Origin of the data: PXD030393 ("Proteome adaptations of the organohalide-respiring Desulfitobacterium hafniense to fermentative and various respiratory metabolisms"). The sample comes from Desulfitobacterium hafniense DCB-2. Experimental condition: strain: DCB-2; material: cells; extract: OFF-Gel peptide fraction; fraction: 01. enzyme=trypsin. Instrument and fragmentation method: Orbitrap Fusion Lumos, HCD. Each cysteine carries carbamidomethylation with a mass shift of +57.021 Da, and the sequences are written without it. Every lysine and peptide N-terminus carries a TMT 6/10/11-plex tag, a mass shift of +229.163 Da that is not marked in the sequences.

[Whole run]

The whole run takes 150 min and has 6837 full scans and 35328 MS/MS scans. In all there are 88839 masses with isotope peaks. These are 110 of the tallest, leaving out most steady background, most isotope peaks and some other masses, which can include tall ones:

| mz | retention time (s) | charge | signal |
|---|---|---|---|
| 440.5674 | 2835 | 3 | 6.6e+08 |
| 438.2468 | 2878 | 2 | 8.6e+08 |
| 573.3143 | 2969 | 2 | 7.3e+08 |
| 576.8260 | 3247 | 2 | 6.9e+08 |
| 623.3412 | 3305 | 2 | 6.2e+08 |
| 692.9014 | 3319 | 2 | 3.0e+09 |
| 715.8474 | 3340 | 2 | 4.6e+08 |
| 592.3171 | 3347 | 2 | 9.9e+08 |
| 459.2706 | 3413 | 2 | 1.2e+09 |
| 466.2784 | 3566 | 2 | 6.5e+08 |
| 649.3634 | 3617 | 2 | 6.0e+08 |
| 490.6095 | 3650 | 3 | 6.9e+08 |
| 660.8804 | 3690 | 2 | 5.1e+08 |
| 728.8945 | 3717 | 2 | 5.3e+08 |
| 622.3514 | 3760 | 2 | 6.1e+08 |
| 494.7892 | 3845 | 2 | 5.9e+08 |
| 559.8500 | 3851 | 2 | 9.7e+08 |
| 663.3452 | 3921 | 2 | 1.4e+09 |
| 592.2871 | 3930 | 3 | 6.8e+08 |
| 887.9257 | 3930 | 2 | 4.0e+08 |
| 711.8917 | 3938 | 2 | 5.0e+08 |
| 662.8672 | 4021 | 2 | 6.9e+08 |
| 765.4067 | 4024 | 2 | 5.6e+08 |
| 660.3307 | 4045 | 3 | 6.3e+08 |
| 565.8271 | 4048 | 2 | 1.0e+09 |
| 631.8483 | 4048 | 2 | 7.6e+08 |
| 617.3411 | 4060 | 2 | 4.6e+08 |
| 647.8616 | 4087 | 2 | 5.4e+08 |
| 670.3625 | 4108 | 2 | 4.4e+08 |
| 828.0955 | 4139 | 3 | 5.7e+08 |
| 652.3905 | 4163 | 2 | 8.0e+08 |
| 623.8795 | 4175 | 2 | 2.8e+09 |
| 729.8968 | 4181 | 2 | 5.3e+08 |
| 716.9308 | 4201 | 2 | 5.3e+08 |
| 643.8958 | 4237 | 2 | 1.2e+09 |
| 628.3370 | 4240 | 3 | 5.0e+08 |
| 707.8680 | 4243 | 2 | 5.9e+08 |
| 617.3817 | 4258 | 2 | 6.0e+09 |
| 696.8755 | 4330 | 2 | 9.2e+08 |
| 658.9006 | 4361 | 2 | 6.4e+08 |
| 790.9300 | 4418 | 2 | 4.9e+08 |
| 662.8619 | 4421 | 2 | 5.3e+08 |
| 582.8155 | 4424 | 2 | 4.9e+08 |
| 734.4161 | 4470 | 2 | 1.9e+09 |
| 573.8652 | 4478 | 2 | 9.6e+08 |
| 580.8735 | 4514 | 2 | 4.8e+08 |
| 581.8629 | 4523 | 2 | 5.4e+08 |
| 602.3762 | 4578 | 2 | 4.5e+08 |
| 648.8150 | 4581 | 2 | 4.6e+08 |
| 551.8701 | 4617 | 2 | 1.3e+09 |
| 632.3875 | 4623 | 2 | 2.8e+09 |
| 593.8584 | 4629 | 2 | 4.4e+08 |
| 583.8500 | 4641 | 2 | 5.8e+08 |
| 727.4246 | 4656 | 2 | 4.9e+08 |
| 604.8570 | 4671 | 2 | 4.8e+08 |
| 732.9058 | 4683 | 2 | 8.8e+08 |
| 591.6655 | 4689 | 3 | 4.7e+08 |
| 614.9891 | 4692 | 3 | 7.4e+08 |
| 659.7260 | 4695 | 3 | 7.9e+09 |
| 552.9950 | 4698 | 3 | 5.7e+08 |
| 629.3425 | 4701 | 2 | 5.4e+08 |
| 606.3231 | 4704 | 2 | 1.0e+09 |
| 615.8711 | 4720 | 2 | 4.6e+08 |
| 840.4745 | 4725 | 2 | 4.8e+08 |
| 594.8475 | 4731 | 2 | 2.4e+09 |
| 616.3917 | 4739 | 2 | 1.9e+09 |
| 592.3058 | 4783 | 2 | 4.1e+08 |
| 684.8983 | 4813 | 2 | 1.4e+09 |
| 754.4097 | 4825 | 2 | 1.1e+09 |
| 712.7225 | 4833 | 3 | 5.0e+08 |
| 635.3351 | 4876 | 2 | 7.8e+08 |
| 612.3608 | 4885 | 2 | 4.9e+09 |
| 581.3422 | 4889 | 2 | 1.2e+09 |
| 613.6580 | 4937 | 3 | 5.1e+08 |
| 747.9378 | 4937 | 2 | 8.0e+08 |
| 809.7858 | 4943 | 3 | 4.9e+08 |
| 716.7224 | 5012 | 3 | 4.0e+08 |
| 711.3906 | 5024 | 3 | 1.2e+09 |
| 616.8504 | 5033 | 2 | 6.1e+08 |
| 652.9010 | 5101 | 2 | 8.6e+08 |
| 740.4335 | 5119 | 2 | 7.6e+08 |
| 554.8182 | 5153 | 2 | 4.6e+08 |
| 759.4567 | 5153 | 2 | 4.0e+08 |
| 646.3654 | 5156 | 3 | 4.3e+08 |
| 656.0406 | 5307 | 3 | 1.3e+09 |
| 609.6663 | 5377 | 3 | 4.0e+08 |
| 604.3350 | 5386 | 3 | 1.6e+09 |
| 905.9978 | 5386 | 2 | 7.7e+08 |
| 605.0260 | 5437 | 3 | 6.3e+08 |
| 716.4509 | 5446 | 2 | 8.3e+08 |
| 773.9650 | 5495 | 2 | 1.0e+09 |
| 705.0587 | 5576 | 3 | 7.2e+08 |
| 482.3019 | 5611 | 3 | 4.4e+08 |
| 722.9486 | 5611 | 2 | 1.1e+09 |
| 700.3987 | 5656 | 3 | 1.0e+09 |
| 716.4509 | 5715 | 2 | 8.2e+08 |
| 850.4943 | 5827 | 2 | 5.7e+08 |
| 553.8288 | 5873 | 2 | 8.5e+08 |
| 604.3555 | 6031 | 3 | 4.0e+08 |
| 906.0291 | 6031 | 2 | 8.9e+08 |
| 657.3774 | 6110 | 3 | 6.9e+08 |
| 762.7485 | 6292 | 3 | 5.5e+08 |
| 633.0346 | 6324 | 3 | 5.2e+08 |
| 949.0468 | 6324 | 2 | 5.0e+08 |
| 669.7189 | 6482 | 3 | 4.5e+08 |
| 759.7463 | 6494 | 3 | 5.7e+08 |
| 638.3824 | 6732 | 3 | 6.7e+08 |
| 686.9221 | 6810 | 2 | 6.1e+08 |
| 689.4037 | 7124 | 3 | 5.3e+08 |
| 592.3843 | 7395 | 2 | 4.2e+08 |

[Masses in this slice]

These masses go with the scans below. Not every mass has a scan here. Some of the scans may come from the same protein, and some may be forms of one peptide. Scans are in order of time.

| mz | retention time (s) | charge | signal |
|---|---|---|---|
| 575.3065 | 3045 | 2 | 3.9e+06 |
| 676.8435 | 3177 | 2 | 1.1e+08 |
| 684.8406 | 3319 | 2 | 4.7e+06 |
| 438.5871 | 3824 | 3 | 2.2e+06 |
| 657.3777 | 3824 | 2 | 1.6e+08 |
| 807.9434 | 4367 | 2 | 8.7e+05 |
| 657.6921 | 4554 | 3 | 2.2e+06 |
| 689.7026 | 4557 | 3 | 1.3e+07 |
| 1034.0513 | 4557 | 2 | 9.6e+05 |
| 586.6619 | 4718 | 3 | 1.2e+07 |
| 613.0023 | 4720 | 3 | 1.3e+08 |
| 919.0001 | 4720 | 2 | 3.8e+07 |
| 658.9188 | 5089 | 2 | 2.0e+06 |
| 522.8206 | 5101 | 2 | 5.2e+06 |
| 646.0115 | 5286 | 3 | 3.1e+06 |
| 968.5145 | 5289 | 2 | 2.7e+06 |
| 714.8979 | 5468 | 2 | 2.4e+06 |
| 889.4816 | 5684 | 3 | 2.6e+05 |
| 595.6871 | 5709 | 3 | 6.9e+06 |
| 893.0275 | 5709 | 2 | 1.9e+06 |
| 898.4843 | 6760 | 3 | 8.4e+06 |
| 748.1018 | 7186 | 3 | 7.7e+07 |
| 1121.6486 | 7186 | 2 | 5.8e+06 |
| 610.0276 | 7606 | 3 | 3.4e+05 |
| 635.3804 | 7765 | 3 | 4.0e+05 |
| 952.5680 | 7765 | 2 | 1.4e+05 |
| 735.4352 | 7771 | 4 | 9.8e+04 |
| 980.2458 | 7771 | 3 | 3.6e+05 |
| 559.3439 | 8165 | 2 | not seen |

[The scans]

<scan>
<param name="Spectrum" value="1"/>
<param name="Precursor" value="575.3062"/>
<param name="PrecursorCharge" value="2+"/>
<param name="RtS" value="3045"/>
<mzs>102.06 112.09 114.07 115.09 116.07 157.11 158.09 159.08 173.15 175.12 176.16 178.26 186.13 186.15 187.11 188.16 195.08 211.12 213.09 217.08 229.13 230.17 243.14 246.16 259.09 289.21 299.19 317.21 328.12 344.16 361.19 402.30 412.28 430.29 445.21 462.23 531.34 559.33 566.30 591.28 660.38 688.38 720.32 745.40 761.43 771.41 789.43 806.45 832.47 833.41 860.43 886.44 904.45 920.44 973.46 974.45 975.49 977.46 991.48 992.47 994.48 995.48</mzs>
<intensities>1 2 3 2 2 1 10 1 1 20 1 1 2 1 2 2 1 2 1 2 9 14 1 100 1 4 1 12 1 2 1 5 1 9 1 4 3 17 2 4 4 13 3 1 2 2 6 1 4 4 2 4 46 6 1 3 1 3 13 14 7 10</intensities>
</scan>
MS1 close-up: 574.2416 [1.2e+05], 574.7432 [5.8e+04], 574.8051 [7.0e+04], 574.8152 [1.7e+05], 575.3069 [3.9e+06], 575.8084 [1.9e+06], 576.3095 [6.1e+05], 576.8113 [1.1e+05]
Best match: SIEETDAR (near certain, 99%)
Protein: Succinate--CoA ligase (ADP-forming) (Dhaf_3089, B8G051)
What each peak is: 102.06 imm E | 112.09 imm R-NH3 | 157.11 y1-H2O+ | 158.09 y1-NH3+ | 175.12 y1+ | 217.08 internal TD | 229.13 y2-NH3+ | 230.17 cleaved tag | 243.14 internal IE | 246.16 y2+ | 259.09 internal EE | 289.21 a1+ | 317.21 b1+ | 344.16 y3-NH3+ | 361.19 y3+ | 402.30 a2+ | 412.28 b2-H2O+ | 430.29 b2+ | 445.21 y4-NH3+ | 462.23 y4+ | 531.34 a3+ | 559.33 b3+ | 566.30 p-H2O++ | 591.28 y5+ | 660.38 a4+ | 688.38 b4+ | 720.32 y6+ | 761.43 a5+ | 771.41 b5-H2O+ | 789.43 b5+ | 833.41 y7+ | 886.44 b6-H2O+ | 904.45 b6+ | 975.49 b7+

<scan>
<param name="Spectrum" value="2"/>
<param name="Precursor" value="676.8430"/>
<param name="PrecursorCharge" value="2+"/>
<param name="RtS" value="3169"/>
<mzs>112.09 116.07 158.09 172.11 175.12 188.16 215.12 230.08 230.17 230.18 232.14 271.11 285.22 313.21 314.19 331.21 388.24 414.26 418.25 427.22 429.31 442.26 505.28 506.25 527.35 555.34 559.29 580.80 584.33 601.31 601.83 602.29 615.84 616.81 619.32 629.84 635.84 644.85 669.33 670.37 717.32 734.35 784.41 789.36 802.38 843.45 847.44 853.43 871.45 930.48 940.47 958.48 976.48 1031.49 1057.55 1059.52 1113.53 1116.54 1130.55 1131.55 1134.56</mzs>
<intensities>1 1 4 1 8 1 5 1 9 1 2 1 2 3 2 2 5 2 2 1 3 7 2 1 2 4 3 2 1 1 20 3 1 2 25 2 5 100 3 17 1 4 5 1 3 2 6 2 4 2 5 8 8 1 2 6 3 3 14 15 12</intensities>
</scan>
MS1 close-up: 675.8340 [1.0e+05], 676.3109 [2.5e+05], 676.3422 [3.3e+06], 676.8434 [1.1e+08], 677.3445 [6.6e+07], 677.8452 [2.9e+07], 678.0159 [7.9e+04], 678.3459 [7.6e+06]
Best match: M[+15.9949]EIDNSSVGR (near certain, 99%)
Protein: Succinate--CoA ligase (ADP-forming) (Dhaf_3089, B8G051)
What each peak is: 112.09 imm R-NH3 | 158.09 y1-NH3+ | 175.12 y1+ | 215.12 y2-NH3+ | 230.17 cleaved tag | 232.14 y2+ | 314.19 y3-NH3+ | 331.21 y3+ | 418.25 y4+ | 442.26 b2-CH4SO+ | 505.28 y5+ | 506.25 b2+ | 555.34 b3-CH4SO+ | 601.31 y6-H2O+ | 602.29 y6-NH3+ | 619.32 y6+ | 644.85 p-CH4SO++ | 670.37 b4-CH4SO+ | 717.32 y7-NH3+ | 784.41 b5-CH4SO+ | 847.44 y8+ | 871.45 b6-CH4SO+ | 958.48 y9-H2O+ | 976.48 y9+ | 1057.55 b8-CH4SO+

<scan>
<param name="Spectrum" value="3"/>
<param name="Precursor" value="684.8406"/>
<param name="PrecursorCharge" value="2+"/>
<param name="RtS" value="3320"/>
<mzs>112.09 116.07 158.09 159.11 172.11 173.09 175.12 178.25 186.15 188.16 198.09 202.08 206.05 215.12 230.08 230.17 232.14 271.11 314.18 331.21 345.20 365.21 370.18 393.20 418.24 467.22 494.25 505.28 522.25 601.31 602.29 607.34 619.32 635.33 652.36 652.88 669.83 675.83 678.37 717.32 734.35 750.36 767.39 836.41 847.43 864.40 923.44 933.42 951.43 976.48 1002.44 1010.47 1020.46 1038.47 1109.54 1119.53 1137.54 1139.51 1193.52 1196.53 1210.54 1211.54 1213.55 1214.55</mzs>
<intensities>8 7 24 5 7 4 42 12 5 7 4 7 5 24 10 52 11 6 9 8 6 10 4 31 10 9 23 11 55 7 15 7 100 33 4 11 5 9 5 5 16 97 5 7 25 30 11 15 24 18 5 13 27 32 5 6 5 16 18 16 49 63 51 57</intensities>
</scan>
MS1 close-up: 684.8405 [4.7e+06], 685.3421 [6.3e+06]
Compared with scan 2, the neutral mass is about 16.00 Da heavier. The peaks in common include scan 2's y1+, y2+, y3+, y4+, y5+, y6+, y8+ and y9+. Moved by the same mass: that scan's b2+ to 522.25.
Best match: M[+31.9898]EIDNSSVGR (very likely, 90%)
Protein: Succinate--CoA ligase (ADP-forming) (Dhaf_3089, B8G051)
What each peak is: 112.09 imm R-NH3 | 158.09 y1-NH3+ | 175.12 y1+ | 202.08 internal NS | 215.12 y2-NH3+ | 230.08 internal DN | 230.17 cleaved tag | 232.14 y2+ | 314.18 y3-NH3+ | 331.21 y3+ | 365.21 a1+ | 393.20 b1+ | 418.24 y4+ | 494.25 a2+ | 505.28 y5+ | 522.25 b2+ | 601.31 y6-H2O+ | 602.29 y6-NH3+ | 607.34 a3+ | 619.32 y6+ | 635.33 b3+ | 675.83 p-H2O++ | 717.32 y7-NH3+ | 734.35 y7+ | 750.36 b4+ | 836.41 a5+ | 847.43 y8+ | 864.40 b5+ | 923.44 a6+ | 933.42 b6-H2O+ | 951.43 b6+ | 976.48 y9+ | 1010.47 a7+ | 1020.46 b7-H2O+ | 1038.47 b7+ | 1109.54 a8+ | 1119.53 b8-H2O+ | 1137.54 b8+

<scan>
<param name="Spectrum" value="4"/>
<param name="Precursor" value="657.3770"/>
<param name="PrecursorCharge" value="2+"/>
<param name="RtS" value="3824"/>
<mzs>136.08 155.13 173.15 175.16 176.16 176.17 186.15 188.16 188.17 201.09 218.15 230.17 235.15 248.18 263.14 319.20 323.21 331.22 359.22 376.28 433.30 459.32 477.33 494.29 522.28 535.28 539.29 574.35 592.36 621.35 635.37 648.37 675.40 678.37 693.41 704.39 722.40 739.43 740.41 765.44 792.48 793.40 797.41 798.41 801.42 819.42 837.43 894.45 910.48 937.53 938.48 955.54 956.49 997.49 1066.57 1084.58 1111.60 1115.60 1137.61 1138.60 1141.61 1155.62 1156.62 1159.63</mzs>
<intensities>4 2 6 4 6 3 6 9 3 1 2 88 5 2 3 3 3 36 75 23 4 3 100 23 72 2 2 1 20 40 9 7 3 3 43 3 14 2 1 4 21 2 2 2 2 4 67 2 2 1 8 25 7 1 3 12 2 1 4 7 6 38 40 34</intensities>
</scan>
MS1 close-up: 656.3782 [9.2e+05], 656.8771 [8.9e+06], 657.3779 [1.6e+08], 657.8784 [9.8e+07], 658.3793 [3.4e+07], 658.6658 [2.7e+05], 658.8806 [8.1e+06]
Best match: EYVTDTK (near certain, 99%)
Protein: Succinate--CoA ligase (ADP-forming) (Dhaf_3089, B8G051)
What each peak is: 136.08 imm Y | 230.17 cleaved tag | 235.15 internal YV-CO | 263.14 internal YV | 331.22 a1+ | 359.22 b1+ | 376.28 y1+ | 459.32 y2-H2O+ | 477.33 y2+ | 494.29 a2+ | 522.28 b2+ | 574.35 y3-H2O+ | 592.36 y3+ | 621.35 b3+ | 648.37 p-H2O++ | 675.40 y4-H2O+ | 693.41 y4+ | 704.39 b4-H2O+ | 722.40 b4+ | 792.48 y5+ | 819.42 b5-H2O+ | 837.43 b5+ | 910.48 a6+ | 937.53 y6-H2O+ | 938.48 b6+ | 955.54 y6+

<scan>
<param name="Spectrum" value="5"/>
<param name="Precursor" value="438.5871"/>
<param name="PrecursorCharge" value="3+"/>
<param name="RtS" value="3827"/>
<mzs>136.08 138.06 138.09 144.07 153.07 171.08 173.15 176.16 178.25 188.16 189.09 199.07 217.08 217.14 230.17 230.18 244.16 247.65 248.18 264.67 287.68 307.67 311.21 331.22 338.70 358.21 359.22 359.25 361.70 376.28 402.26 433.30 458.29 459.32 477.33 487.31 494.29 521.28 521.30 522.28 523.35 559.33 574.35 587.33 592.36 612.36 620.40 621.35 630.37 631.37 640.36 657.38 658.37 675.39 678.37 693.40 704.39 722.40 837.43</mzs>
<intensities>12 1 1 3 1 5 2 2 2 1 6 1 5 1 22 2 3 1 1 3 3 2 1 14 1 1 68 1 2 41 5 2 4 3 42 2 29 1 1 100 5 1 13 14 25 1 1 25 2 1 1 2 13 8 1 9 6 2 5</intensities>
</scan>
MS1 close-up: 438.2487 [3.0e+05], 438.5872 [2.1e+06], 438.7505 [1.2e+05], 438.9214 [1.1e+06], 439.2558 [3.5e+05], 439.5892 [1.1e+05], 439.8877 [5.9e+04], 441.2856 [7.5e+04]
Same neutral mass as scan 4, in a different charge state and at about the same time. Recurring here: scan 4's b2+, b3+, b4+, b5+, y1+, y2+, y3+ and y4+.
Best match: EYVTDTK (near certain, 99%)
Protein: Succinate--CoA ligase (ADP-forming) (Dhaf_3089, B8G051)
What each peak is: 136.08 imm Y | 189.09 internal TD-CO | 199.07 internal TD-H2O | 217.08 internal TD | 230.17 cleaved tag | 287.68 y3-H2O++ | 331.22 a1+ | 359.22 b1+ | 359.25 y1-NH3+ | 376.28 y1+ | 459.32 y2-H2O+ | 477.33 y2+ | 494.29 a2+ | 522.28 b2+ | 574.35 y3-H2O+ | 592.36 y3+ | 621.35 b3+ | 675.39 y4-H2O+ | 693.40 y4+ | 704.39 b4-H2O+ | 722.40 b4+ | 837.43 b5+

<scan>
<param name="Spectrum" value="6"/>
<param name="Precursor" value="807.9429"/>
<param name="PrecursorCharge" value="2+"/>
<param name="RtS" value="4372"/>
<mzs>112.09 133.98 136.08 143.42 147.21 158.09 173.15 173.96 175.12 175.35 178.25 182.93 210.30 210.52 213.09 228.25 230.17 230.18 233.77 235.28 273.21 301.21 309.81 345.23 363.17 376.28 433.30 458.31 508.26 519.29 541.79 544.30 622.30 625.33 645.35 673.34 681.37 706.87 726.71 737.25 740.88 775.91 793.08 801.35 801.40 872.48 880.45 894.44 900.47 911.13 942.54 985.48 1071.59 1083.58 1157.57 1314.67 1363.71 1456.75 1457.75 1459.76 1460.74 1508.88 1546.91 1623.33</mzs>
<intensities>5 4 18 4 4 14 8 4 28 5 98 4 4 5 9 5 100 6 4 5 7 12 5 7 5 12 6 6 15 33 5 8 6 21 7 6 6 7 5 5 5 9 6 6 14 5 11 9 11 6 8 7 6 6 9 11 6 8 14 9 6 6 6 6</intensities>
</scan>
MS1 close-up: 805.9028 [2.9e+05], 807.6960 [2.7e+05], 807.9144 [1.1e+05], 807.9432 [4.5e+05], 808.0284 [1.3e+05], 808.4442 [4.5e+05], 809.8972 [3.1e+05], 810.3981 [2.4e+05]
Best match: ANEEQVQEIVAR (near certain, 99%)
Protein: 2-isopropylmalate synthase (Dhaf_2055, B8FRV4)
What each peak is: 112.09 imm R-NH3 | 158.09 y1-NH3+ | 175.12 y1+ | 230.17 cleaved tag | 273.21 a1+ | 301.21 b1+ | 345.23 y3+ | 458.31 y4+ | 544.30 b3+ | 645.35 a4+ | 673.34 b4+ | 801.40 b5+ | 872.48 a6+ | 900.47 b6+ | 942.54 y8+ | 1071.59 y9+ | 1157.57 b8+ | 1314.67 y11+

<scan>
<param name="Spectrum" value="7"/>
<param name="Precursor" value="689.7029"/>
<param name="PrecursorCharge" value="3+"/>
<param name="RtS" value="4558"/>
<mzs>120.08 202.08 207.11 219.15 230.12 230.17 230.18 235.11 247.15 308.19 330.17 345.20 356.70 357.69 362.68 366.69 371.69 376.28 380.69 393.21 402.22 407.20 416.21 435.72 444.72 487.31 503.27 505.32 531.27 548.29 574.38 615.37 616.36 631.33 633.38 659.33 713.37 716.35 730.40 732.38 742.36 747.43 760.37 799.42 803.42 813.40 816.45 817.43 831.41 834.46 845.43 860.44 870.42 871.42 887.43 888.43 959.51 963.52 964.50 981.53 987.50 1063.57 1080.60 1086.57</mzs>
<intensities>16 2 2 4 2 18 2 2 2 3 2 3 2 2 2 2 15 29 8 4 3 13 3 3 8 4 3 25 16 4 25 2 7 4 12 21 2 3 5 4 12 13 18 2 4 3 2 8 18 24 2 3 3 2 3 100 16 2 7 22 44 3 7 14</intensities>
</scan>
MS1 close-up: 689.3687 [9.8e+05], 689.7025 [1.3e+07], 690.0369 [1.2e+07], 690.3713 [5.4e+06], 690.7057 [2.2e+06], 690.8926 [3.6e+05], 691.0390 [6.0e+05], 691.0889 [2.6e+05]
Best match: DGEQTAGVVFSNQEK (near certain, 99%)
Protein: Homocitrate synthase (Dhaf_1522, B8FP49)
What each peak is: 120.08 imm F | 202.08 internal SN | 207.11 internal FS-CO | 219.15 internal VF-CO | 230.12 internal QT | 230.17 cleaved tag | 235.11 internal FS | 247.15 internal VF | 308.19 y3-H2O++ | 345.20 b1+ | 376.28 y1+ | 402.22 b2+ | 487.31 y2-H2O+ | 503.27 a3+ | 505.32 y2+ | 531.27 b3+ | 615.37 y3-H2O+ | 616.36 y3-NH3+ | 631.33 a4+ | 633.38 y3+ | 659.33 b4+ | 730.40 y4-NH3+ | 732.38 a5+ | 742.36 b5-H2O+ | 747.43 y4+ | 760.37 b5+ | 803.42 a6+ | 813.40 b6-H2O+ | 816.45 y5-H2O+ | 817.43 y5-NH3+ | 831.41 b6+ | 834.46 y5+ | 860.44 a7+ | 870.42 b7-H2O+ | 871.42 b7-NH3+ | 888.43 b7+ | 959.51 a8+ | 963.52 y6-H2O+ | 964.50 y6-NH3+ | 981.53 y6+ | 987.50 b8+ | 1063.57 y7-NH3+ | 1080.60 y7+ | 1086.57 b9+

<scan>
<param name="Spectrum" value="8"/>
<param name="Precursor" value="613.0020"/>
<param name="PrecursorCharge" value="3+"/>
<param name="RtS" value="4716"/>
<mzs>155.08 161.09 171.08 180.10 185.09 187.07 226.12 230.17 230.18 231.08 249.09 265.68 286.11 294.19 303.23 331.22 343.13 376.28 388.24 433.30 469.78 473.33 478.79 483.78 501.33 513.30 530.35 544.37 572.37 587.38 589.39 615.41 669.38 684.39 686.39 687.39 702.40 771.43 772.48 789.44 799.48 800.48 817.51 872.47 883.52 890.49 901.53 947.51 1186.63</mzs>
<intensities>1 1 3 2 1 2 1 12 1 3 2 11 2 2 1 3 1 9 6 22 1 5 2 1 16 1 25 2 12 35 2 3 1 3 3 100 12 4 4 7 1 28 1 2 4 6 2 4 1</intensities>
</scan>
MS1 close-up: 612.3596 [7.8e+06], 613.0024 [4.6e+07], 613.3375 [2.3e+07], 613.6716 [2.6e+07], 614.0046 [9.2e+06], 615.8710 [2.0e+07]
Best match: TGLADLM[+15.9949]TSDGPGK (near certain, 99%)
Protein: Succinate--CoA ligase (ADP-forming) (Dhaf_3089, B8G051)
What each peak is: 155.08 internal GP | 187.07 internal AD | 230.17 cleaved tag | 231.08 internal M[+15.9949]T-H2O | 249.09 internal M[+15.9949]T | 265.68 y3++ | 294.19 y4++ | 303.23 a1+ | 331.22 b1+ | 376.28 y1+ | 388.24 b2+ | 433.30 y2+ | 473.33 a3+ | 501.33 b3+ | 530.35 y3+ | 544.37 a4+ | 572.37 b4+ | 587.38 y4+ | 669.38 b5-H2O+ | 684.39 y5-H2O+ | 687.39 b5+ | 702.40 y5+ | 771.43 y6-H2O+ | 772.48 a6+ | 789.44 y6+ | 800.48 b6+ | 872.47 y7-H2O+ | 883.52 b7-CH4SO+ | 890.49 y7+ | 947.51 b7+ | 1186.63 b10-CH4SO+

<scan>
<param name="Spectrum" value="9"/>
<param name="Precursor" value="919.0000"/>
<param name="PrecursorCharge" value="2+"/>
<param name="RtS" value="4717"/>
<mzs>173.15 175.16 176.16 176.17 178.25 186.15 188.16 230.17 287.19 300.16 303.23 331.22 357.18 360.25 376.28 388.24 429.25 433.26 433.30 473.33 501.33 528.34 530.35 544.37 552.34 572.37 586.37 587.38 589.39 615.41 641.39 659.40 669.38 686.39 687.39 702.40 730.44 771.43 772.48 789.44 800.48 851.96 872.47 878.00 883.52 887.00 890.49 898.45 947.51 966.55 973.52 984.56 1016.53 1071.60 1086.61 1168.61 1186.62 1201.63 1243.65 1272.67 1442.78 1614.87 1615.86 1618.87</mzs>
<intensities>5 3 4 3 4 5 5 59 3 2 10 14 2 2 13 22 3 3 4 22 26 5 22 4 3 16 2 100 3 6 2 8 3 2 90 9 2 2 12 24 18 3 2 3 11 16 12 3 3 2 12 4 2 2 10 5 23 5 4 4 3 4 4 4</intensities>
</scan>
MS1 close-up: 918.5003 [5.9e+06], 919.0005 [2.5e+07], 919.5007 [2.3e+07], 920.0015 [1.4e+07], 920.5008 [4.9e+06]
The same neutral mass as scan 8, at another charge and at about the same time. Shared peaks include that scan's b7+, y1+, y2+, y3+, y4+, y5+, y6+ and y7+.
Best match: TGLADLM[+15.9949]TSDGPGK (near certain, 99%)
Protein: Succinate--CoA ligase (ADP-forming) (Dhaf_3089, B8G051)
What each peak is: 230.17 cleaved tag | 300.16 internal LAD | 303.23 a1+ | 331.22 b1+ | 357.18 internal GLAD | 360.25 a2+ | 376.28 y1+ | 388.24 b2+ | 433.30 y2+ | 473.33 a3+ | 501.33 b3+ | 530.35 y3+ | 544.37 a4+ | 572.37 b4+ | 587.38 y4+ | 659.40 a5+ | 669.38 b5-H2O+ | 687.39 b5+ | 702.40 y5+ | 771.43 y6-H2O+ | 772.48 a6+ | 789.44 y6+ | 800.48 b6+ | 872.47 y7-H2O+ | 883.52 b7-CH4SO+ | 887.00 p-CH4SO++ | 890.49 y7+ | 947.51 b7+ | 973.52 y8-CH4SO+ | 984.56 b8-CH4SO+ | 1071.60 b9-CH4SO+ | 1086.61 y9-CH4SO+ | 1186.62 b10-CH4SO+ | 1201.63 y10-CH4SO+ | 1243.65 b11-CH4SO+ | 1272.67 y11-CH4SO+ | 1442.78 y13-CH4SO+

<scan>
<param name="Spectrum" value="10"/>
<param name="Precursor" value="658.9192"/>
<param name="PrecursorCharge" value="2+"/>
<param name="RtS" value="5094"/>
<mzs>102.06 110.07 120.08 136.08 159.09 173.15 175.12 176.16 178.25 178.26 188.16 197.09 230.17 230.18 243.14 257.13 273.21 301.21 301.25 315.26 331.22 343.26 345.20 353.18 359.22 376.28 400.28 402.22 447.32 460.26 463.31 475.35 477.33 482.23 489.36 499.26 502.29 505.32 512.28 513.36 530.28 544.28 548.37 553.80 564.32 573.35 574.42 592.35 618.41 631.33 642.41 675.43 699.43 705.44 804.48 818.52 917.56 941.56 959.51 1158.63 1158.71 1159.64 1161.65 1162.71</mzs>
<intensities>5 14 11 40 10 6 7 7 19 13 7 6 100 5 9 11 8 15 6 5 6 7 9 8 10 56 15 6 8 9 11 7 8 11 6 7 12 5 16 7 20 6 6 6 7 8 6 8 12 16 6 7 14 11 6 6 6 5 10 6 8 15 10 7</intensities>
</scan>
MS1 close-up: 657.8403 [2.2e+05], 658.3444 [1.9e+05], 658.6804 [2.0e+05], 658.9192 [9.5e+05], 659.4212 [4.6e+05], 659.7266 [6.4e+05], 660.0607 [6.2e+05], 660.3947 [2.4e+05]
Best match: AVIADIEK (near certain, 99%)
Protein: Homocitrate synthase (Dhaf_1522, B8FP49)
What each peak is: 102.06 imm E | 230.17 cleaved tag | 273.21 a1+ | 301.21 b1+ | 376.28 y1+ | 400.28 b2+ | 505.32 y2+ | 513.36 b3+ | 618.41 y3+ | 699.43 b5+ | 804.48 y5+ | 917.56 y6+ | 941.56 b7+

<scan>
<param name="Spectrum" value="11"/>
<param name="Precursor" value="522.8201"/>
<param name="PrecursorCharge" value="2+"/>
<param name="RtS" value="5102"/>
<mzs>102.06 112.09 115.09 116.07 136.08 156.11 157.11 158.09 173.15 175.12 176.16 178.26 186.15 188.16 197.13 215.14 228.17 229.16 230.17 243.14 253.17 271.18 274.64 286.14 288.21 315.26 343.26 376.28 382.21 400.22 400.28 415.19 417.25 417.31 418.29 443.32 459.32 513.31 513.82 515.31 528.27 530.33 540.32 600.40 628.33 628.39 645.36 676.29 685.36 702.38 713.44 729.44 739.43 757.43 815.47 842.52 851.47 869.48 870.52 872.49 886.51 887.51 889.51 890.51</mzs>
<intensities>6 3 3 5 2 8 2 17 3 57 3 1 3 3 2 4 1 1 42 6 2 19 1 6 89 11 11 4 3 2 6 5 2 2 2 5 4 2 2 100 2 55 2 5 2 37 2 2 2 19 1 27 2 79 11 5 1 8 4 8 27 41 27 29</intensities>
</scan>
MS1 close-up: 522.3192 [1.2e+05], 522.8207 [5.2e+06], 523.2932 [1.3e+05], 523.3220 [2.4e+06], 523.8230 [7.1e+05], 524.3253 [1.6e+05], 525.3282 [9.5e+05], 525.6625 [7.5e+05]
Best match: IGDLELR (near certain, 99%)
Protein: Stage 0 sporulation protein A homolog (Dhaf_0287, B8G0T6)
What each peak is: 102.06 imm E | 112.09 imm R-NH3 | 157.11 y1-H2O+ | 158.09 y1-NH3+ | 175.12 y1+ | 215.14 internal LE-CO | 230.17 cleaved tag | 243.14 internal LE | 271.18 y2-NH3+ | 286.14 internal GDL | 288.21 y2+ | 315.26 a1+ | 343.26 b1+ | 400.22 y3-NH3+ | 400.28 b2+ | 415.19 internal GDLE | 417.25 y3+ | 513.31 y4-NH3+ | 513.82 p-H2O++ | 515.31 b3+ | 530.33 y4+ | 600.40 a4+ | 628.33 y5-NH3+ | 628.39 b4+ | 645.36 y5+ | 685.36 y6-NH3+ | 702.38 y6+ | 729.44 a5+ | 739.43 b5-H2O+ | 757.43 b5+ | 842.52 a6+ | 870.52 b6+

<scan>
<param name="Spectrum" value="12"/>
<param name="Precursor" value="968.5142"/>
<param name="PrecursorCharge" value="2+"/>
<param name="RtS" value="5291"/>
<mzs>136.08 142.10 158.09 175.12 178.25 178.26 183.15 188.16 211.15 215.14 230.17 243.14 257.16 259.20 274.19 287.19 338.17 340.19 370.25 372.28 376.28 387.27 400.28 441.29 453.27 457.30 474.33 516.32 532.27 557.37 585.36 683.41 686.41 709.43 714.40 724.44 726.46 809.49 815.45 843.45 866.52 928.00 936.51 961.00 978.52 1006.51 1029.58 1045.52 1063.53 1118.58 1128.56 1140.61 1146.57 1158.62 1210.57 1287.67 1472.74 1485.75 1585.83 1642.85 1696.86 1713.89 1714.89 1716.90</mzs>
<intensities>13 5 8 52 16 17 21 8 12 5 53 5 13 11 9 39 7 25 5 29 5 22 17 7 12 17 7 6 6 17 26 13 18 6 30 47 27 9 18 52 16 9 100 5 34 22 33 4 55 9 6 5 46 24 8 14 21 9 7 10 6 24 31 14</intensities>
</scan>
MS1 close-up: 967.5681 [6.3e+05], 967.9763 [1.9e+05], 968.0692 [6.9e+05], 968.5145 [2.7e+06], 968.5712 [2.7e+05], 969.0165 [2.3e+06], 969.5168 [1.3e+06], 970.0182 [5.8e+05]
Best match: GLGQEEYGM[+15.9949]PIEIVR (near certain, 99%)
Protein: CheW protein (Dhaf_4120, B8FTN7)
What each peak is: 136.08 imm Y | 158.09 y1-NH3+ | 175.12 y1+ | 230.17 cleaved tag | 257.16 y2-NH3+ | 259.20 a1+ | 274.19 y2+ | 287.19 b1+ | 340.19 internal PIE | 370.25 y3-NH3+ | 372.28 a2+ | 387.27 y3+ | 400.28 b2+ | 453.27 internal PIEI | 457.30 b3+ | 516.32 y4+ | 557.37 a4+ | 585.36 b4+ | 686.41 a5+ | 709.43 y6-NH3+ | 714.40 b5+ | 726.46 y6+ | 809.49 y7-CH4SO+ | 815.45 a6+ | 843.45 b6+ | 866.52 y8-CH4SO+ | 936.51 p-CH4SO++ | 978.52 a7+ | 1006.51 b7+ | 1029.58 y9-CH4SO+ | 1045.52 b8-H2O+ | 1063.53 b8+ | 1146.57 b9-CH4SO+ | 1158.62 y10-CH4SO+ | 1210.57 b9+ | 1287.67 y11-CH4SO+ | 1472.74 y13-CH4SO+ | 1485.75 b12-CH4SO+ | 1585.83 y14-CH4SO+

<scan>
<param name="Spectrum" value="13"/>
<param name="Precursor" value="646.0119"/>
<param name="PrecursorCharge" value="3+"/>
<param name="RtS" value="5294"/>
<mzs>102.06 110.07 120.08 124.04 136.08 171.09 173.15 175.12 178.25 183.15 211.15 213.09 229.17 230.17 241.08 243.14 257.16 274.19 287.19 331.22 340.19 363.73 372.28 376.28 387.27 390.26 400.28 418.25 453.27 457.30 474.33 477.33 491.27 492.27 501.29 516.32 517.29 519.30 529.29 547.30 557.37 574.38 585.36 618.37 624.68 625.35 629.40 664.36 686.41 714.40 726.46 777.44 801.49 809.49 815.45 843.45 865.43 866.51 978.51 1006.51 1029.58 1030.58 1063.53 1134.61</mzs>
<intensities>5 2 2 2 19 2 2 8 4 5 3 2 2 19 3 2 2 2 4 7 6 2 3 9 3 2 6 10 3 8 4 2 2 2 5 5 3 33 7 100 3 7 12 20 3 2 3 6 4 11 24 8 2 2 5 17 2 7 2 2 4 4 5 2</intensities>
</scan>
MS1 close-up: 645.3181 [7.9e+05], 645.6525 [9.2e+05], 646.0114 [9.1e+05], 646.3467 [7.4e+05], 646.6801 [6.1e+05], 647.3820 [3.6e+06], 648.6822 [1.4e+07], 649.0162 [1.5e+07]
Same neutral mass as scan 12, in a different charge state and at about the same time. Recurring here: scan 12's b6+, b7+, b8+, y1+, y2+, y3+, y4+ and y6+.
Best match: GLGQEEYGM[+15.9949]PIEIVR (near certain, 99%)
Protein: CheW protein (Dhaf_4120, B8FTN7)
What each peak is: 102.06 imm E | 136.08 imm Y | 175.12 y1+ | 183.15 internal PI-CO | 211.15 internal PI | 230.17 cleaved tag | 243.14 internal IE | 257.16 y2-NH3+ | 274.19 y2+ | 287.19 b1+ | 340.19 internal PIE | 363.73 y6++ | 372.28 a2+ | 387.27 y3+ | 400.28 b2+ | 453.27 internal PIEI | 457.30 b3+ | 516.32 y4+ | 547.30 y9++ | 557.37 a4+ | 585.36 b4+ | 624.68 p-CH4SO+++ | 629.40 y5+ | 686.41 a5+ | 714.40 b5+ | 726.46 y6+ | 809.49 y7-CH4SO+ | 815.45 a6+ | 843.45 b6+ | 866.51 y8-CH4SO+ | 978.51 a7+ | 1006.51 b7+ | 1029.58 y9-CH4SO+ | 1030.58 y9-CH4SO+ isotope | 1063.53 b8+

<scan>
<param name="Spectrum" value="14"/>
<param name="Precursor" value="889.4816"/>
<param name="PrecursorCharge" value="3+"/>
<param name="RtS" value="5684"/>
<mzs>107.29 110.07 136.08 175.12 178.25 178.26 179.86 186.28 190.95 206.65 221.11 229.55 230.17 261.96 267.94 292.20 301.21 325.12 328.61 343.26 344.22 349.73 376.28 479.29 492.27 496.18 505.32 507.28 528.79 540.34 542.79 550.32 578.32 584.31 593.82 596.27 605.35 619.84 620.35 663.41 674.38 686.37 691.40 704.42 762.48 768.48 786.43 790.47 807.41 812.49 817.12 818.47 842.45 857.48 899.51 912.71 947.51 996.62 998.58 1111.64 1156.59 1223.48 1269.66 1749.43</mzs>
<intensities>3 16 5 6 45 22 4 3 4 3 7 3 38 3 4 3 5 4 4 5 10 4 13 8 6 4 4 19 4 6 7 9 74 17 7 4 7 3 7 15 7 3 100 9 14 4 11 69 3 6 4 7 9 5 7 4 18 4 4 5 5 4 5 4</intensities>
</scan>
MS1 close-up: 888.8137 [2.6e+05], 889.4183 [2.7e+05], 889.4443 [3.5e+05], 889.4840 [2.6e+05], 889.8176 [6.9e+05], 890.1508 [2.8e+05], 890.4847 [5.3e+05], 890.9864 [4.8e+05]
Best match: DFLVNEHTVIIQADSSYEK (near certain, 99%)
Protein: Sigma54 specific transcriptional regulator, Fis family (Dhaf_2964, B8FYR4)
What each peak is: 110.07 imm H | 136.08 imm Y | 230.17 cleaved tag | 376.28 y1+ | 492.27 b2+ | 505.32 y2+ | 542.79 b7++ | 584.31 b8-H2O++ | 605.35 b3+ | 704.42 b4+ | 790.47 a5+ | 818.47 b5+ | 842.45 y5+ | 947.51 b6+ | 1156.59 y8+ | 1269.66 y9+

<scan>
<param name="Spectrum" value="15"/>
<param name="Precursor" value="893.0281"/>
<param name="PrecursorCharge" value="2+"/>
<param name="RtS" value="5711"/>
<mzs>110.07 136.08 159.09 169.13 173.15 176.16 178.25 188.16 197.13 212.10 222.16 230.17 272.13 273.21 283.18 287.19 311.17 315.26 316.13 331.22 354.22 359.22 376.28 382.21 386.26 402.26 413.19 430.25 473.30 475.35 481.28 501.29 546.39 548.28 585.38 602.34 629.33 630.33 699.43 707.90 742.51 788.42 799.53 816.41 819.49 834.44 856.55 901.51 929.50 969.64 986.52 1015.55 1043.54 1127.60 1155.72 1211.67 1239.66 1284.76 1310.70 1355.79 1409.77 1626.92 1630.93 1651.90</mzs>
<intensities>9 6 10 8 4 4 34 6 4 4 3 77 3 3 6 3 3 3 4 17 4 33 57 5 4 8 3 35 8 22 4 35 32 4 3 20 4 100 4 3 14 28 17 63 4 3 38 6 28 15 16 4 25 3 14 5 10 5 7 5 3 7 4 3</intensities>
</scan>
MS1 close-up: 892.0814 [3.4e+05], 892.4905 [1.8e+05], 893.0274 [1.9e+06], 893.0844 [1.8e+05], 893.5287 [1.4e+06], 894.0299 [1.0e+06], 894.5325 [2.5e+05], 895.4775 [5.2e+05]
Best match: EAAEWIGGPVAVK (near certain, 99%)
Protein: Succinate--CoA ligase (ADP-forming) (Dhaf_3089, B8G051)
What each peak is: 159.09 imm W | 169.13 internal PV-CO | 197.13 internal PV | 212.10 internal GGP | 230.17 cleaved tag | 272.13 internal AAE | 311.17 internal GGPV | 316.13 internal EW | 331.22 a1+ | 359.22 b1+ | 376.28 y1+ | 402.26 a2+ | 430.25 b2+ | 473.30 a3+ | 475.35 y2+ | 501.29 b3+ | 546.39 y3+ | 602.34 a4+ | 630.33 b4+ | 742.51 y5+ | 788.42 a5+ | 799.53 y6+ | 816.41 b5+ | 856.55 y7+ | 901.51 a6+ | 929.50 b6+ | 969.64 y8+ | 986.52 b7+ | 1015.55 a8+ | 1043.54 b8+ | 1155.72 y9+ | 1211.67 a10+ | 1239.66 b10+ | 1284.76 y10+ | 1310.70 b11+ | 1355.79 y11+ | 1409.77 b12+

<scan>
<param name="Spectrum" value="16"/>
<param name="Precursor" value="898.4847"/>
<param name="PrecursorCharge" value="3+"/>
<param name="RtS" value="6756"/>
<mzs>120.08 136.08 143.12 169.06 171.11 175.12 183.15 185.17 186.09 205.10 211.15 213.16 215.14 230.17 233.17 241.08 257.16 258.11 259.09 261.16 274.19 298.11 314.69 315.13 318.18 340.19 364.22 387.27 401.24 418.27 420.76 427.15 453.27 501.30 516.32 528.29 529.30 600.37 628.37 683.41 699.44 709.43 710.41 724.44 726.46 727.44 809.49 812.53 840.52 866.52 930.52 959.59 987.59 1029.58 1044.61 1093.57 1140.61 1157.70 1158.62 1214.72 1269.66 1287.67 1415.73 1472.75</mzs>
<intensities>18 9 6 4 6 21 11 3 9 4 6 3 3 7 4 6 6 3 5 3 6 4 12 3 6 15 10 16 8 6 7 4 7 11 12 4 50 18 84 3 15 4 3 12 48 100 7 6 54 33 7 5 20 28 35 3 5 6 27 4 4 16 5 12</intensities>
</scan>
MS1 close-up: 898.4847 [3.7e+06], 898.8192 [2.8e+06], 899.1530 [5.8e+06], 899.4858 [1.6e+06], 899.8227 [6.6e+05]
Against scan 13, the neutral mass is about 757.42 Da heavier. Recurring here: that scan's y1+, y2+, y3+, y4+ and y6+. Shifted by that mass: that scan's b1+ to 1044.61 (b8+ here), b2+ to 1157.70 (b9+ here), b3+ to 1214.72 (b10+ here).
Best match: GNQVVIFGLGQEEYGM[+15.9949]PIEIVR (near certain, 99%)
Protein: CheW protein (Dhaf_4120, B8FTN7)
What each peak is: 120.08 imm F | 136.08 imm Y | 143.12 internal GL-CO | 171.11 internal GL | 175.12 y1+ | 183.15 internal PI-CO | 185.17 internal VI-CO | 186.09 internal GQ | 205.10 internal FG | 211.15 internal PI | 213.16 internal VI | 230.17 cleaved tag | 233.17 internal IF-CO | 241.08 internal EE-H2O | 257.16 y2-NH3+ | 258.11 internal QE | 259.09 internal EE | 261.16 internal IF | 274.19 y2+ | 315.13 internal GQE | 318.18 internal IFG | 340.19 internal PIE | 387.27 y3+ | 401.24 b2+ | 453.27 internal PIEI | 501.30 a3+ | 516.32 y4+ | 529.30 b3+ | 600.37 a4+ | 628.37 b4+ | 699.44 a5+ | 709.43 b5-H2O+ | 710.41 b5-NH3+ | 726.46 y6+ | 727.44 b5+ | 809.49 y7-CH4SO+ | 812.53 a6+ | 840.52 b6+ | 866.52 y8-CH4SO+ | 930.52 y8+ | 959.59 a7+ | 987.59 b7+ | 1029.58 y9-CH4SO+ | 1044.61 b8+ | 1093.57 y9+ | 1157.70 b9+ | 1158.62 y10-CH4SO+ | 1214.72 b10+ | 1287.67 y11-CH4SO+ | 1415.73 y12-CH4SO+ | 1472.75 y13-CH4SO+

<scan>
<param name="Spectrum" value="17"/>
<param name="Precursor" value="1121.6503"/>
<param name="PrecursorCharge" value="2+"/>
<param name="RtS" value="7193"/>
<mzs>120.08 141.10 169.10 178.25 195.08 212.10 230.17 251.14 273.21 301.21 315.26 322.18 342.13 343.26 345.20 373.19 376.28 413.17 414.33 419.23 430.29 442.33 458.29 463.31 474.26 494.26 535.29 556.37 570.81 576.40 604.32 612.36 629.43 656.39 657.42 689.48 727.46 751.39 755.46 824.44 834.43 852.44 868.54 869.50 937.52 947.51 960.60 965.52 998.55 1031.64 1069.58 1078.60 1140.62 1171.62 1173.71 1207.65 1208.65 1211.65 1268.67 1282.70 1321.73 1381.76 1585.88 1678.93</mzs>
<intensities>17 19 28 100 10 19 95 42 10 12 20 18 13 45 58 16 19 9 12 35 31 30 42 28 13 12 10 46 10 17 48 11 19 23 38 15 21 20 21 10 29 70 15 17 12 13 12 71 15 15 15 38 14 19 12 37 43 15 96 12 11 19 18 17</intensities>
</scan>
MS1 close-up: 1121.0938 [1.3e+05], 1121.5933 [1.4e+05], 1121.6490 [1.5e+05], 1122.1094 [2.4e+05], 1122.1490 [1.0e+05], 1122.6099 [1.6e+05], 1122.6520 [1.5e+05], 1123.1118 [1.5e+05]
Best match: LVNTPDEAAAAAAEILSK (near certain, 99%)
Protein: Succinate--CoA ligase (ADP-forming) (Dhaf_3089, B8G051)
What each peak is: 230.17 cleaved tag | 315.26 a1+ | 342.13 internal PDE | 343.26 b1+ | 376.28 y1+ | 413.17 internal PDEA | 414.33 a2+ | 442.33 b2+ | 463.31 y2+ | 556.37 b3+ | 576.40 y3+ | 629.43 a4+ | 657.42 b4+ | 689.48 y4+ | 869.50 b6+ | 960.60 y7+ | 998.55 b7+ | 1031.64 y8+ | 1069.58 b8+ | 1140.62 b9+ | 1173.71 y10+ | 1211.65 b10+ | 1282.70 b11+ | 1585.88 y14+

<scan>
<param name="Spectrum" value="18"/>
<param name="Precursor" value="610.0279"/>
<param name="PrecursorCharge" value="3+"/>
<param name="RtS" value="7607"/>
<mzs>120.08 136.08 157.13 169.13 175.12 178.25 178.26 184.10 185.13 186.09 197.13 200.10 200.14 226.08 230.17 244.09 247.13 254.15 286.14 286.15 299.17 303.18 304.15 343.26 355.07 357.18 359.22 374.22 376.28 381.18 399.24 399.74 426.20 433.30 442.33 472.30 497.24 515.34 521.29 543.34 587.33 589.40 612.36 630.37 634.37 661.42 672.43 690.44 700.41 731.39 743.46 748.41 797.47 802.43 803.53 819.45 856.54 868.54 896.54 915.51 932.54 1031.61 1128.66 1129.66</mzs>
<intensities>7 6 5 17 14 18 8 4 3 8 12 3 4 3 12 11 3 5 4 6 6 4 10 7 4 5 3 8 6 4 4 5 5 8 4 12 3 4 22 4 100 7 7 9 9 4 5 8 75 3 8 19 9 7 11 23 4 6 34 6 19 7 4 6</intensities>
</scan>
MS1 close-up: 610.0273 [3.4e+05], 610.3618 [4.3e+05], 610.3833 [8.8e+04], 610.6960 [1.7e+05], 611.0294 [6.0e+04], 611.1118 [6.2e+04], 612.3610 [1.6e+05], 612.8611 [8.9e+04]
Best match: LEDIPVLANLFAQR (near certain, 99%)
Protein: Sigma54 specific transcriptional regulator, Fis family (Dhaf_2964, B8FYR4)
What each peak is: 120.08 imm F | 157.13 internal LA-CO | 169.13 internal PV-CO | 175.12 y1+ | 185.13 internal LA | 186.09 internal AN | 197.13 internal PV | 200.10 internal AQ | 230.17 cleaved tag | 286.15 y2-NH3+ | 299.17 internal LAN | 303.18 y2+ | 343.26 b1+ | 374.22 y3+ | 472.30 b2+ | 521.29 y4+ | 587.33 b3+ | 634.37 y5+ | 700.41 b4+ | 731.39 y6-NH3+ | 748.41 y6+ | 797.47 b5+ | 802.43 y7-NH3+ | 819.45 y7+ | 868.54 a6+ | 896.54 b6+ | 915.51 y8-NH3+ | 932.54 y8+ | 1031.61 y9+ | 1128.66 y10+ | 1129.66 y10+ isotope

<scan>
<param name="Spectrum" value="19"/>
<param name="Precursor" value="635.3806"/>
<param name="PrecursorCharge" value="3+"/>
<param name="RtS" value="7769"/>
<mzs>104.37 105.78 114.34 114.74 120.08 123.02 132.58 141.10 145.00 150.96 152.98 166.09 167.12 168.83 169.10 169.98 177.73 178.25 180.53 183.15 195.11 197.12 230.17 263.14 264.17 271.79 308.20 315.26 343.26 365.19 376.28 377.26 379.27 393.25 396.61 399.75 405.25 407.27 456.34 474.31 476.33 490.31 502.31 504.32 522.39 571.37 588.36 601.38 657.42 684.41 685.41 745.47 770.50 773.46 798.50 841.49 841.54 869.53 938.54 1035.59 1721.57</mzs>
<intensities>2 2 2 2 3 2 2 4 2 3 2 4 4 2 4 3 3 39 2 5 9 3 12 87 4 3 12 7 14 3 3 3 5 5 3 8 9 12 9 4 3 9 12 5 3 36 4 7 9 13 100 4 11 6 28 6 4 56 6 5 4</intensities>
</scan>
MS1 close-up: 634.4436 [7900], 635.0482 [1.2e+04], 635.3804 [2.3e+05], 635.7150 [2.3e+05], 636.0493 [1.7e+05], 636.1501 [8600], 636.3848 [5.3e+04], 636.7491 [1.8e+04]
Best match: ILDNIAPPPPLVTAPF (near certain, 99%)
Protein: CheW protein (Dhaf_4120, B8FTN7)
What each peak is: 120.08 imm F | 141.10 internal AP-CO | 166.09 y1+ | 167.12 internal PP-CO | 169.10 internal AP | 195.11 internal PP | 230.17 cleaved tag | 263.14 y2+ | 308.20 internal PPL | 315.26 a1+ | 343.26 b1+ | 405.25 internal PPPL | 407.27 internal PPLV | 456.34 b2+ | 502.31 internal PPPPL | 504.32 internal PPPLV | 571.37 b3+ | 601.38 internal PPPPLV | 657.42 a4+ | 685.41 b4+ | 770.50 a5+ | 798.50 b5+ | 841.49 y8+ | 841.54 a6+ | 869.53 b6+ | 938.54 y9+ | 1035.59 y10+

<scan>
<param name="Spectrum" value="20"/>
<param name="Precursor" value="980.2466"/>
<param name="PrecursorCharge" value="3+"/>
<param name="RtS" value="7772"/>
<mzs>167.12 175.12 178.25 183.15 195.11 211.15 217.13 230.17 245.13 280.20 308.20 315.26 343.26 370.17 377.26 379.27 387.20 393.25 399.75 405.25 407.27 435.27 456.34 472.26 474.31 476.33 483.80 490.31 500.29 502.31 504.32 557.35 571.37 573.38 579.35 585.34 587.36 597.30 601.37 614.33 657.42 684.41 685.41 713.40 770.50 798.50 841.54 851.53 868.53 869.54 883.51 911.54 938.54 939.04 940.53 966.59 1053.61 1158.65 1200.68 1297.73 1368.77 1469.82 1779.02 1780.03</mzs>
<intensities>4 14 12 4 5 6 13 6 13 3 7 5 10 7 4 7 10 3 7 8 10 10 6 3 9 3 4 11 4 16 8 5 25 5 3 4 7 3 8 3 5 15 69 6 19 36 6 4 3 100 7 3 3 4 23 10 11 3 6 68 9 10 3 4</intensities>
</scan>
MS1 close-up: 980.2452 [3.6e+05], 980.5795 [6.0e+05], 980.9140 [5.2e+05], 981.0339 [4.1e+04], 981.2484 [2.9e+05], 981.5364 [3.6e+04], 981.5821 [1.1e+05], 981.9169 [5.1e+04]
Compared with scan 19, the neutral mass is about 1034.60 Da heavier. The peaks in common include that scan's b1+, b2+, b3+, b4+, b5+ and b6+. Moved by the same mass: that scan's y1+ to 1200.68 (y11+ here), y2+ to 1297.73 (y12+ here).
Best match: ILDNIAPPPPLVTAPFIGGIVNLPDR (near certain, 99%)
Protein: CheW protein (Dhaf_4120, B8FTN7)
What each peak is: 167.12 internal PP-CO | 175.12 y1+ | 183.15 internal PL-CO | 195.11 internal PP | 211.15 internal PL | 217.13 internal PF-CO | 230.17 cleaved tag | 245.13 internal PF | 308.20 internal PPL | 315.26 a1+ | 343.26 b1+ | 370.17 y3-NH3+ | 387.20 y3+ | 405.25 internal PPPL | 407.27 internal PPLV | 456.34 b2+ | 472.26 internal PFIGG | 500.29 y4+ | 502.31 internal PPPPL | 504.32 internal PPPLV | 571.37 b3+ | 579.35 internal PPLVTA | 585.34 internal PFIGGI | 597.30 y5-NH3+ | 601.37 internal PPPPLV | 614.33 y5+ | 657.42 a4+ | 685.41 b4+ | 713.40 y6+ | 770.50 a5+ | 798.50 b5+ | 841.54 a6+ | 851.53 b6-H2O+ | 869.54 b6+ | 883.51 y8+ | 938.54 y18++ | 939.04 y18++ isotope | 940.53 y9+ | 966.59 b7+ | 1053.61 y10+ | 1200.68 y11+ | 1297.73 y12+ | 1368.77 y13+ | 1469.82 y14+ | 1779.02 y17+ | 1780.03 y17+ isotope

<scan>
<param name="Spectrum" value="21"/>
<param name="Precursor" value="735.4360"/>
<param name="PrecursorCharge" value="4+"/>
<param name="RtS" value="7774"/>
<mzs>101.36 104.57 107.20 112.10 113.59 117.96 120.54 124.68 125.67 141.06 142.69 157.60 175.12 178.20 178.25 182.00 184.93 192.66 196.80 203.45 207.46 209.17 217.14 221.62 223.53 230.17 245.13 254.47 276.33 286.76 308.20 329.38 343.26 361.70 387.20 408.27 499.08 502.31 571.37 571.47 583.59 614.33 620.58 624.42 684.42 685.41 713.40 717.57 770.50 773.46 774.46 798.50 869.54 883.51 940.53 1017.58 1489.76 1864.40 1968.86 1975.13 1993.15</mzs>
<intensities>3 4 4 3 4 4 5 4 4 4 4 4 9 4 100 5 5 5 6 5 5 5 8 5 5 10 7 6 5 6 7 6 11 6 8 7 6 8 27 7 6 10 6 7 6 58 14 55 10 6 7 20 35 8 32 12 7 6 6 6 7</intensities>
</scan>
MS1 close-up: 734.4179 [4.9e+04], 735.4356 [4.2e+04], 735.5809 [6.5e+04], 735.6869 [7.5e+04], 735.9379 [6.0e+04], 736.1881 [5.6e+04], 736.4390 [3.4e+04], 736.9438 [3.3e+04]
Same neutral mass as scan 20, at another charge and at about the same time. Shared peaks include scan 20's b5+, b6+, y1+, y3+, y5+, y6+, y8+ and y9+.
Best match: ILDNIAPPPPLVTAPFIGGIVNLPDR (very likely, 90%)
Protein: CheW protein (Dhaf_4120, B8FTN7)
What each peak is: 175.12 y1+ | 230.17 cleaved tag | 308.20 internal PPL | 343.26 b1+ | 387.20 y3+ | 502.31 internal PPPPL | 571.37 b3+ | 614.33 y5+ | 685.41 b4+ | 713.40 y6+ | 770.50 a5+ | 798.50 b5+ | 869.54 b6+ | 883.51 y8+ | 940.53 y9+

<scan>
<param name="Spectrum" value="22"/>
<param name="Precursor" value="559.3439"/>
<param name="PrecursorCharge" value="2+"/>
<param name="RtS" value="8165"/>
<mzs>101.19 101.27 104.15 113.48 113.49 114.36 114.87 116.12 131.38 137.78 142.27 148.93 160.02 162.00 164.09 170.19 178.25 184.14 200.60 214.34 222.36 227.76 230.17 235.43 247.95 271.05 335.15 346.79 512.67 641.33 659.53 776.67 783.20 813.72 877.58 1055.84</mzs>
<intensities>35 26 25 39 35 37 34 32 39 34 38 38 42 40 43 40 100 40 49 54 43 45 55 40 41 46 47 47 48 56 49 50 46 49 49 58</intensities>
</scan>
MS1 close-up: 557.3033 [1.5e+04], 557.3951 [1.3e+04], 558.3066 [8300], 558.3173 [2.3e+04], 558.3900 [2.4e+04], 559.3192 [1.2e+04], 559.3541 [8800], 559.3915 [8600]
Best match: unknown

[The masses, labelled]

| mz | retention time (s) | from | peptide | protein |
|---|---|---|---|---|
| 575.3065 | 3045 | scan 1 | SIEETDAR | Succinate--CoA ligase (ADP-forming) (B8G051) |
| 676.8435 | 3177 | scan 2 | M[+15.9949]EIDNSSVGR | Succinate--CoA ligase (ADP-forming) (B8G051) |
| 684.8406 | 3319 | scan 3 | M[+31.9898]EIDNSSVGR | Succinate--CoA ligase (ADP-forming) (B8G051) |
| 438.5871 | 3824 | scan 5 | EYVTDTK | Succinate--CoA ligase (ADP-forming) (B8G051) |
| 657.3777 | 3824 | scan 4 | EYVTDTK | Succinate--CoA ligase (ADP-forming) (B8G051) |
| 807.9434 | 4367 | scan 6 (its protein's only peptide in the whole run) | ANEEQVQEIVAR | 2-isopropylmalate synthase (B8FRV4) (rests on one peptide) |
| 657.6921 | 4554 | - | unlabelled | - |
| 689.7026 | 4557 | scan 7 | DGEQTAGVVFSNQEK | Homocitrate synthase (B8FP49) |
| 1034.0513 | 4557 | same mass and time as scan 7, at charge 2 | DGEQTAGVVFSNQEK | Homocitrate synthase (B8FP49) |
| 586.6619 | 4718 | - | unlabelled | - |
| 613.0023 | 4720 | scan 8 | TGLADLM[+15.9949]TSDGPGK | Succinate--CoA ligase (ADP-forming) (B8G051) |
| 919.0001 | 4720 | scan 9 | TGLADLM[+15.9949]TSDGPGK | Succinate--CoA ligase (ADP-forming) (B8G051) |
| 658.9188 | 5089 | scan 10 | AVIADIEK | Homocitrate synthase (B8FP49) |
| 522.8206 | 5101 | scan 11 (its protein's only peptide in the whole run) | IGDLELR | Stage 0 sporulation protein A homolog (B8G0T6) (rests on one peptide) |
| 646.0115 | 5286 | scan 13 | GLGQEEYGM[+15.9949]PIEIVR | CheW protein (B8FTN7) |
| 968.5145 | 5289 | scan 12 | GLGQEEYGM[+15.9949]PIEIVR | CheW protein (B8FTN7) |
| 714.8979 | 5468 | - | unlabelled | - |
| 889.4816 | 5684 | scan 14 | DFLVNEHTVIIQADSSYEK | Sigma54 specific transcriptional regulator, Fis family (B8FYR4) |
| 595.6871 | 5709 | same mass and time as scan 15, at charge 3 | EAAEWIGGPVAVK | Succinate--CoA ligase (ADP-forming) (B8G051) |
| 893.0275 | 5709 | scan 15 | EAAEWIGGPVAVK | Succinate--CoA ligase (ADP-forming) (B8G051) |
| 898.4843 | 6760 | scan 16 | GNQVVIFGLGQEEYGM[+15.9949]PIEIVR | CheW protein (B8FTN7) |
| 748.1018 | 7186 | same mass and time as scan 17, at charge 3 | LVNTPDEAAAAAAEILSK | Succinate--CoA ligase (ADP-forming) (B8G051) |
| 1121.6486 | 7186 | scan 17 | LVNTPDEAAAAAAEILSK | Succinate--CoA ligase (ADP-forming) (B8G051) |
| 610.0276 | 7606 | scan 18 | LEDIPVLANLFAQR | Sigma54 specific transcriptional regulator, Fis family (B8FYR4) |
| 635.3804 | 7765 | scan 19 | ILDNIAPPPPLVTAPF | CheW protein (B8FTN7) |
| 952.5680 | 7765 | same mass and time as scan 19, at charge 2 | ILDNIAPPPPLVTAPF | CheW protein (B8FTN7) |
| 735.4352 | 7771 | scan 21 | ILDNIAPPPPLVTAPFIGGIVNLPDR | CheW protein (B8FTN7) |
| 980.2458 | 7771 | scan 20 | ILDNIAPPPPLVTAPFIGGIVNLPDR | CheW protein (B8FTN7) |
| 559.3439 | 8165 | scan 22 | unlabelled | - |

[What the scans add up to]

- Scans 1, 2, 3, 4, 5, 8, 9, 15 and 17: 6 peptides of Succinate--CoA ligase (ADP-forming) (Dhaf_3089, B8G051). These scans cover residues 34-46, 62-79, 208-217, 242-249, 376-389 and 397-403 of its 425 residues.
- Scans 7 and 10: 2 peptides of Homocitrate synthase (Dhaf_1522, B8FP49). These scans cover residues 15-29 and 77-84 of its 387 residues.
- Scans 12, 13, 16, 19, 20 and 21: 4 peptides of CheW protein (Dhaf_4120, B8FTN7). These scans cover residues 2-23 and 103-128 of its 151 residues.
- Scans 14 and 18: 2 peptides of Sigma54 specific transcriptional regulator, Fis family (Dhaf_2964, B8FYR4). These scans cover residues 444-457 and 514-532 of its 590 residues.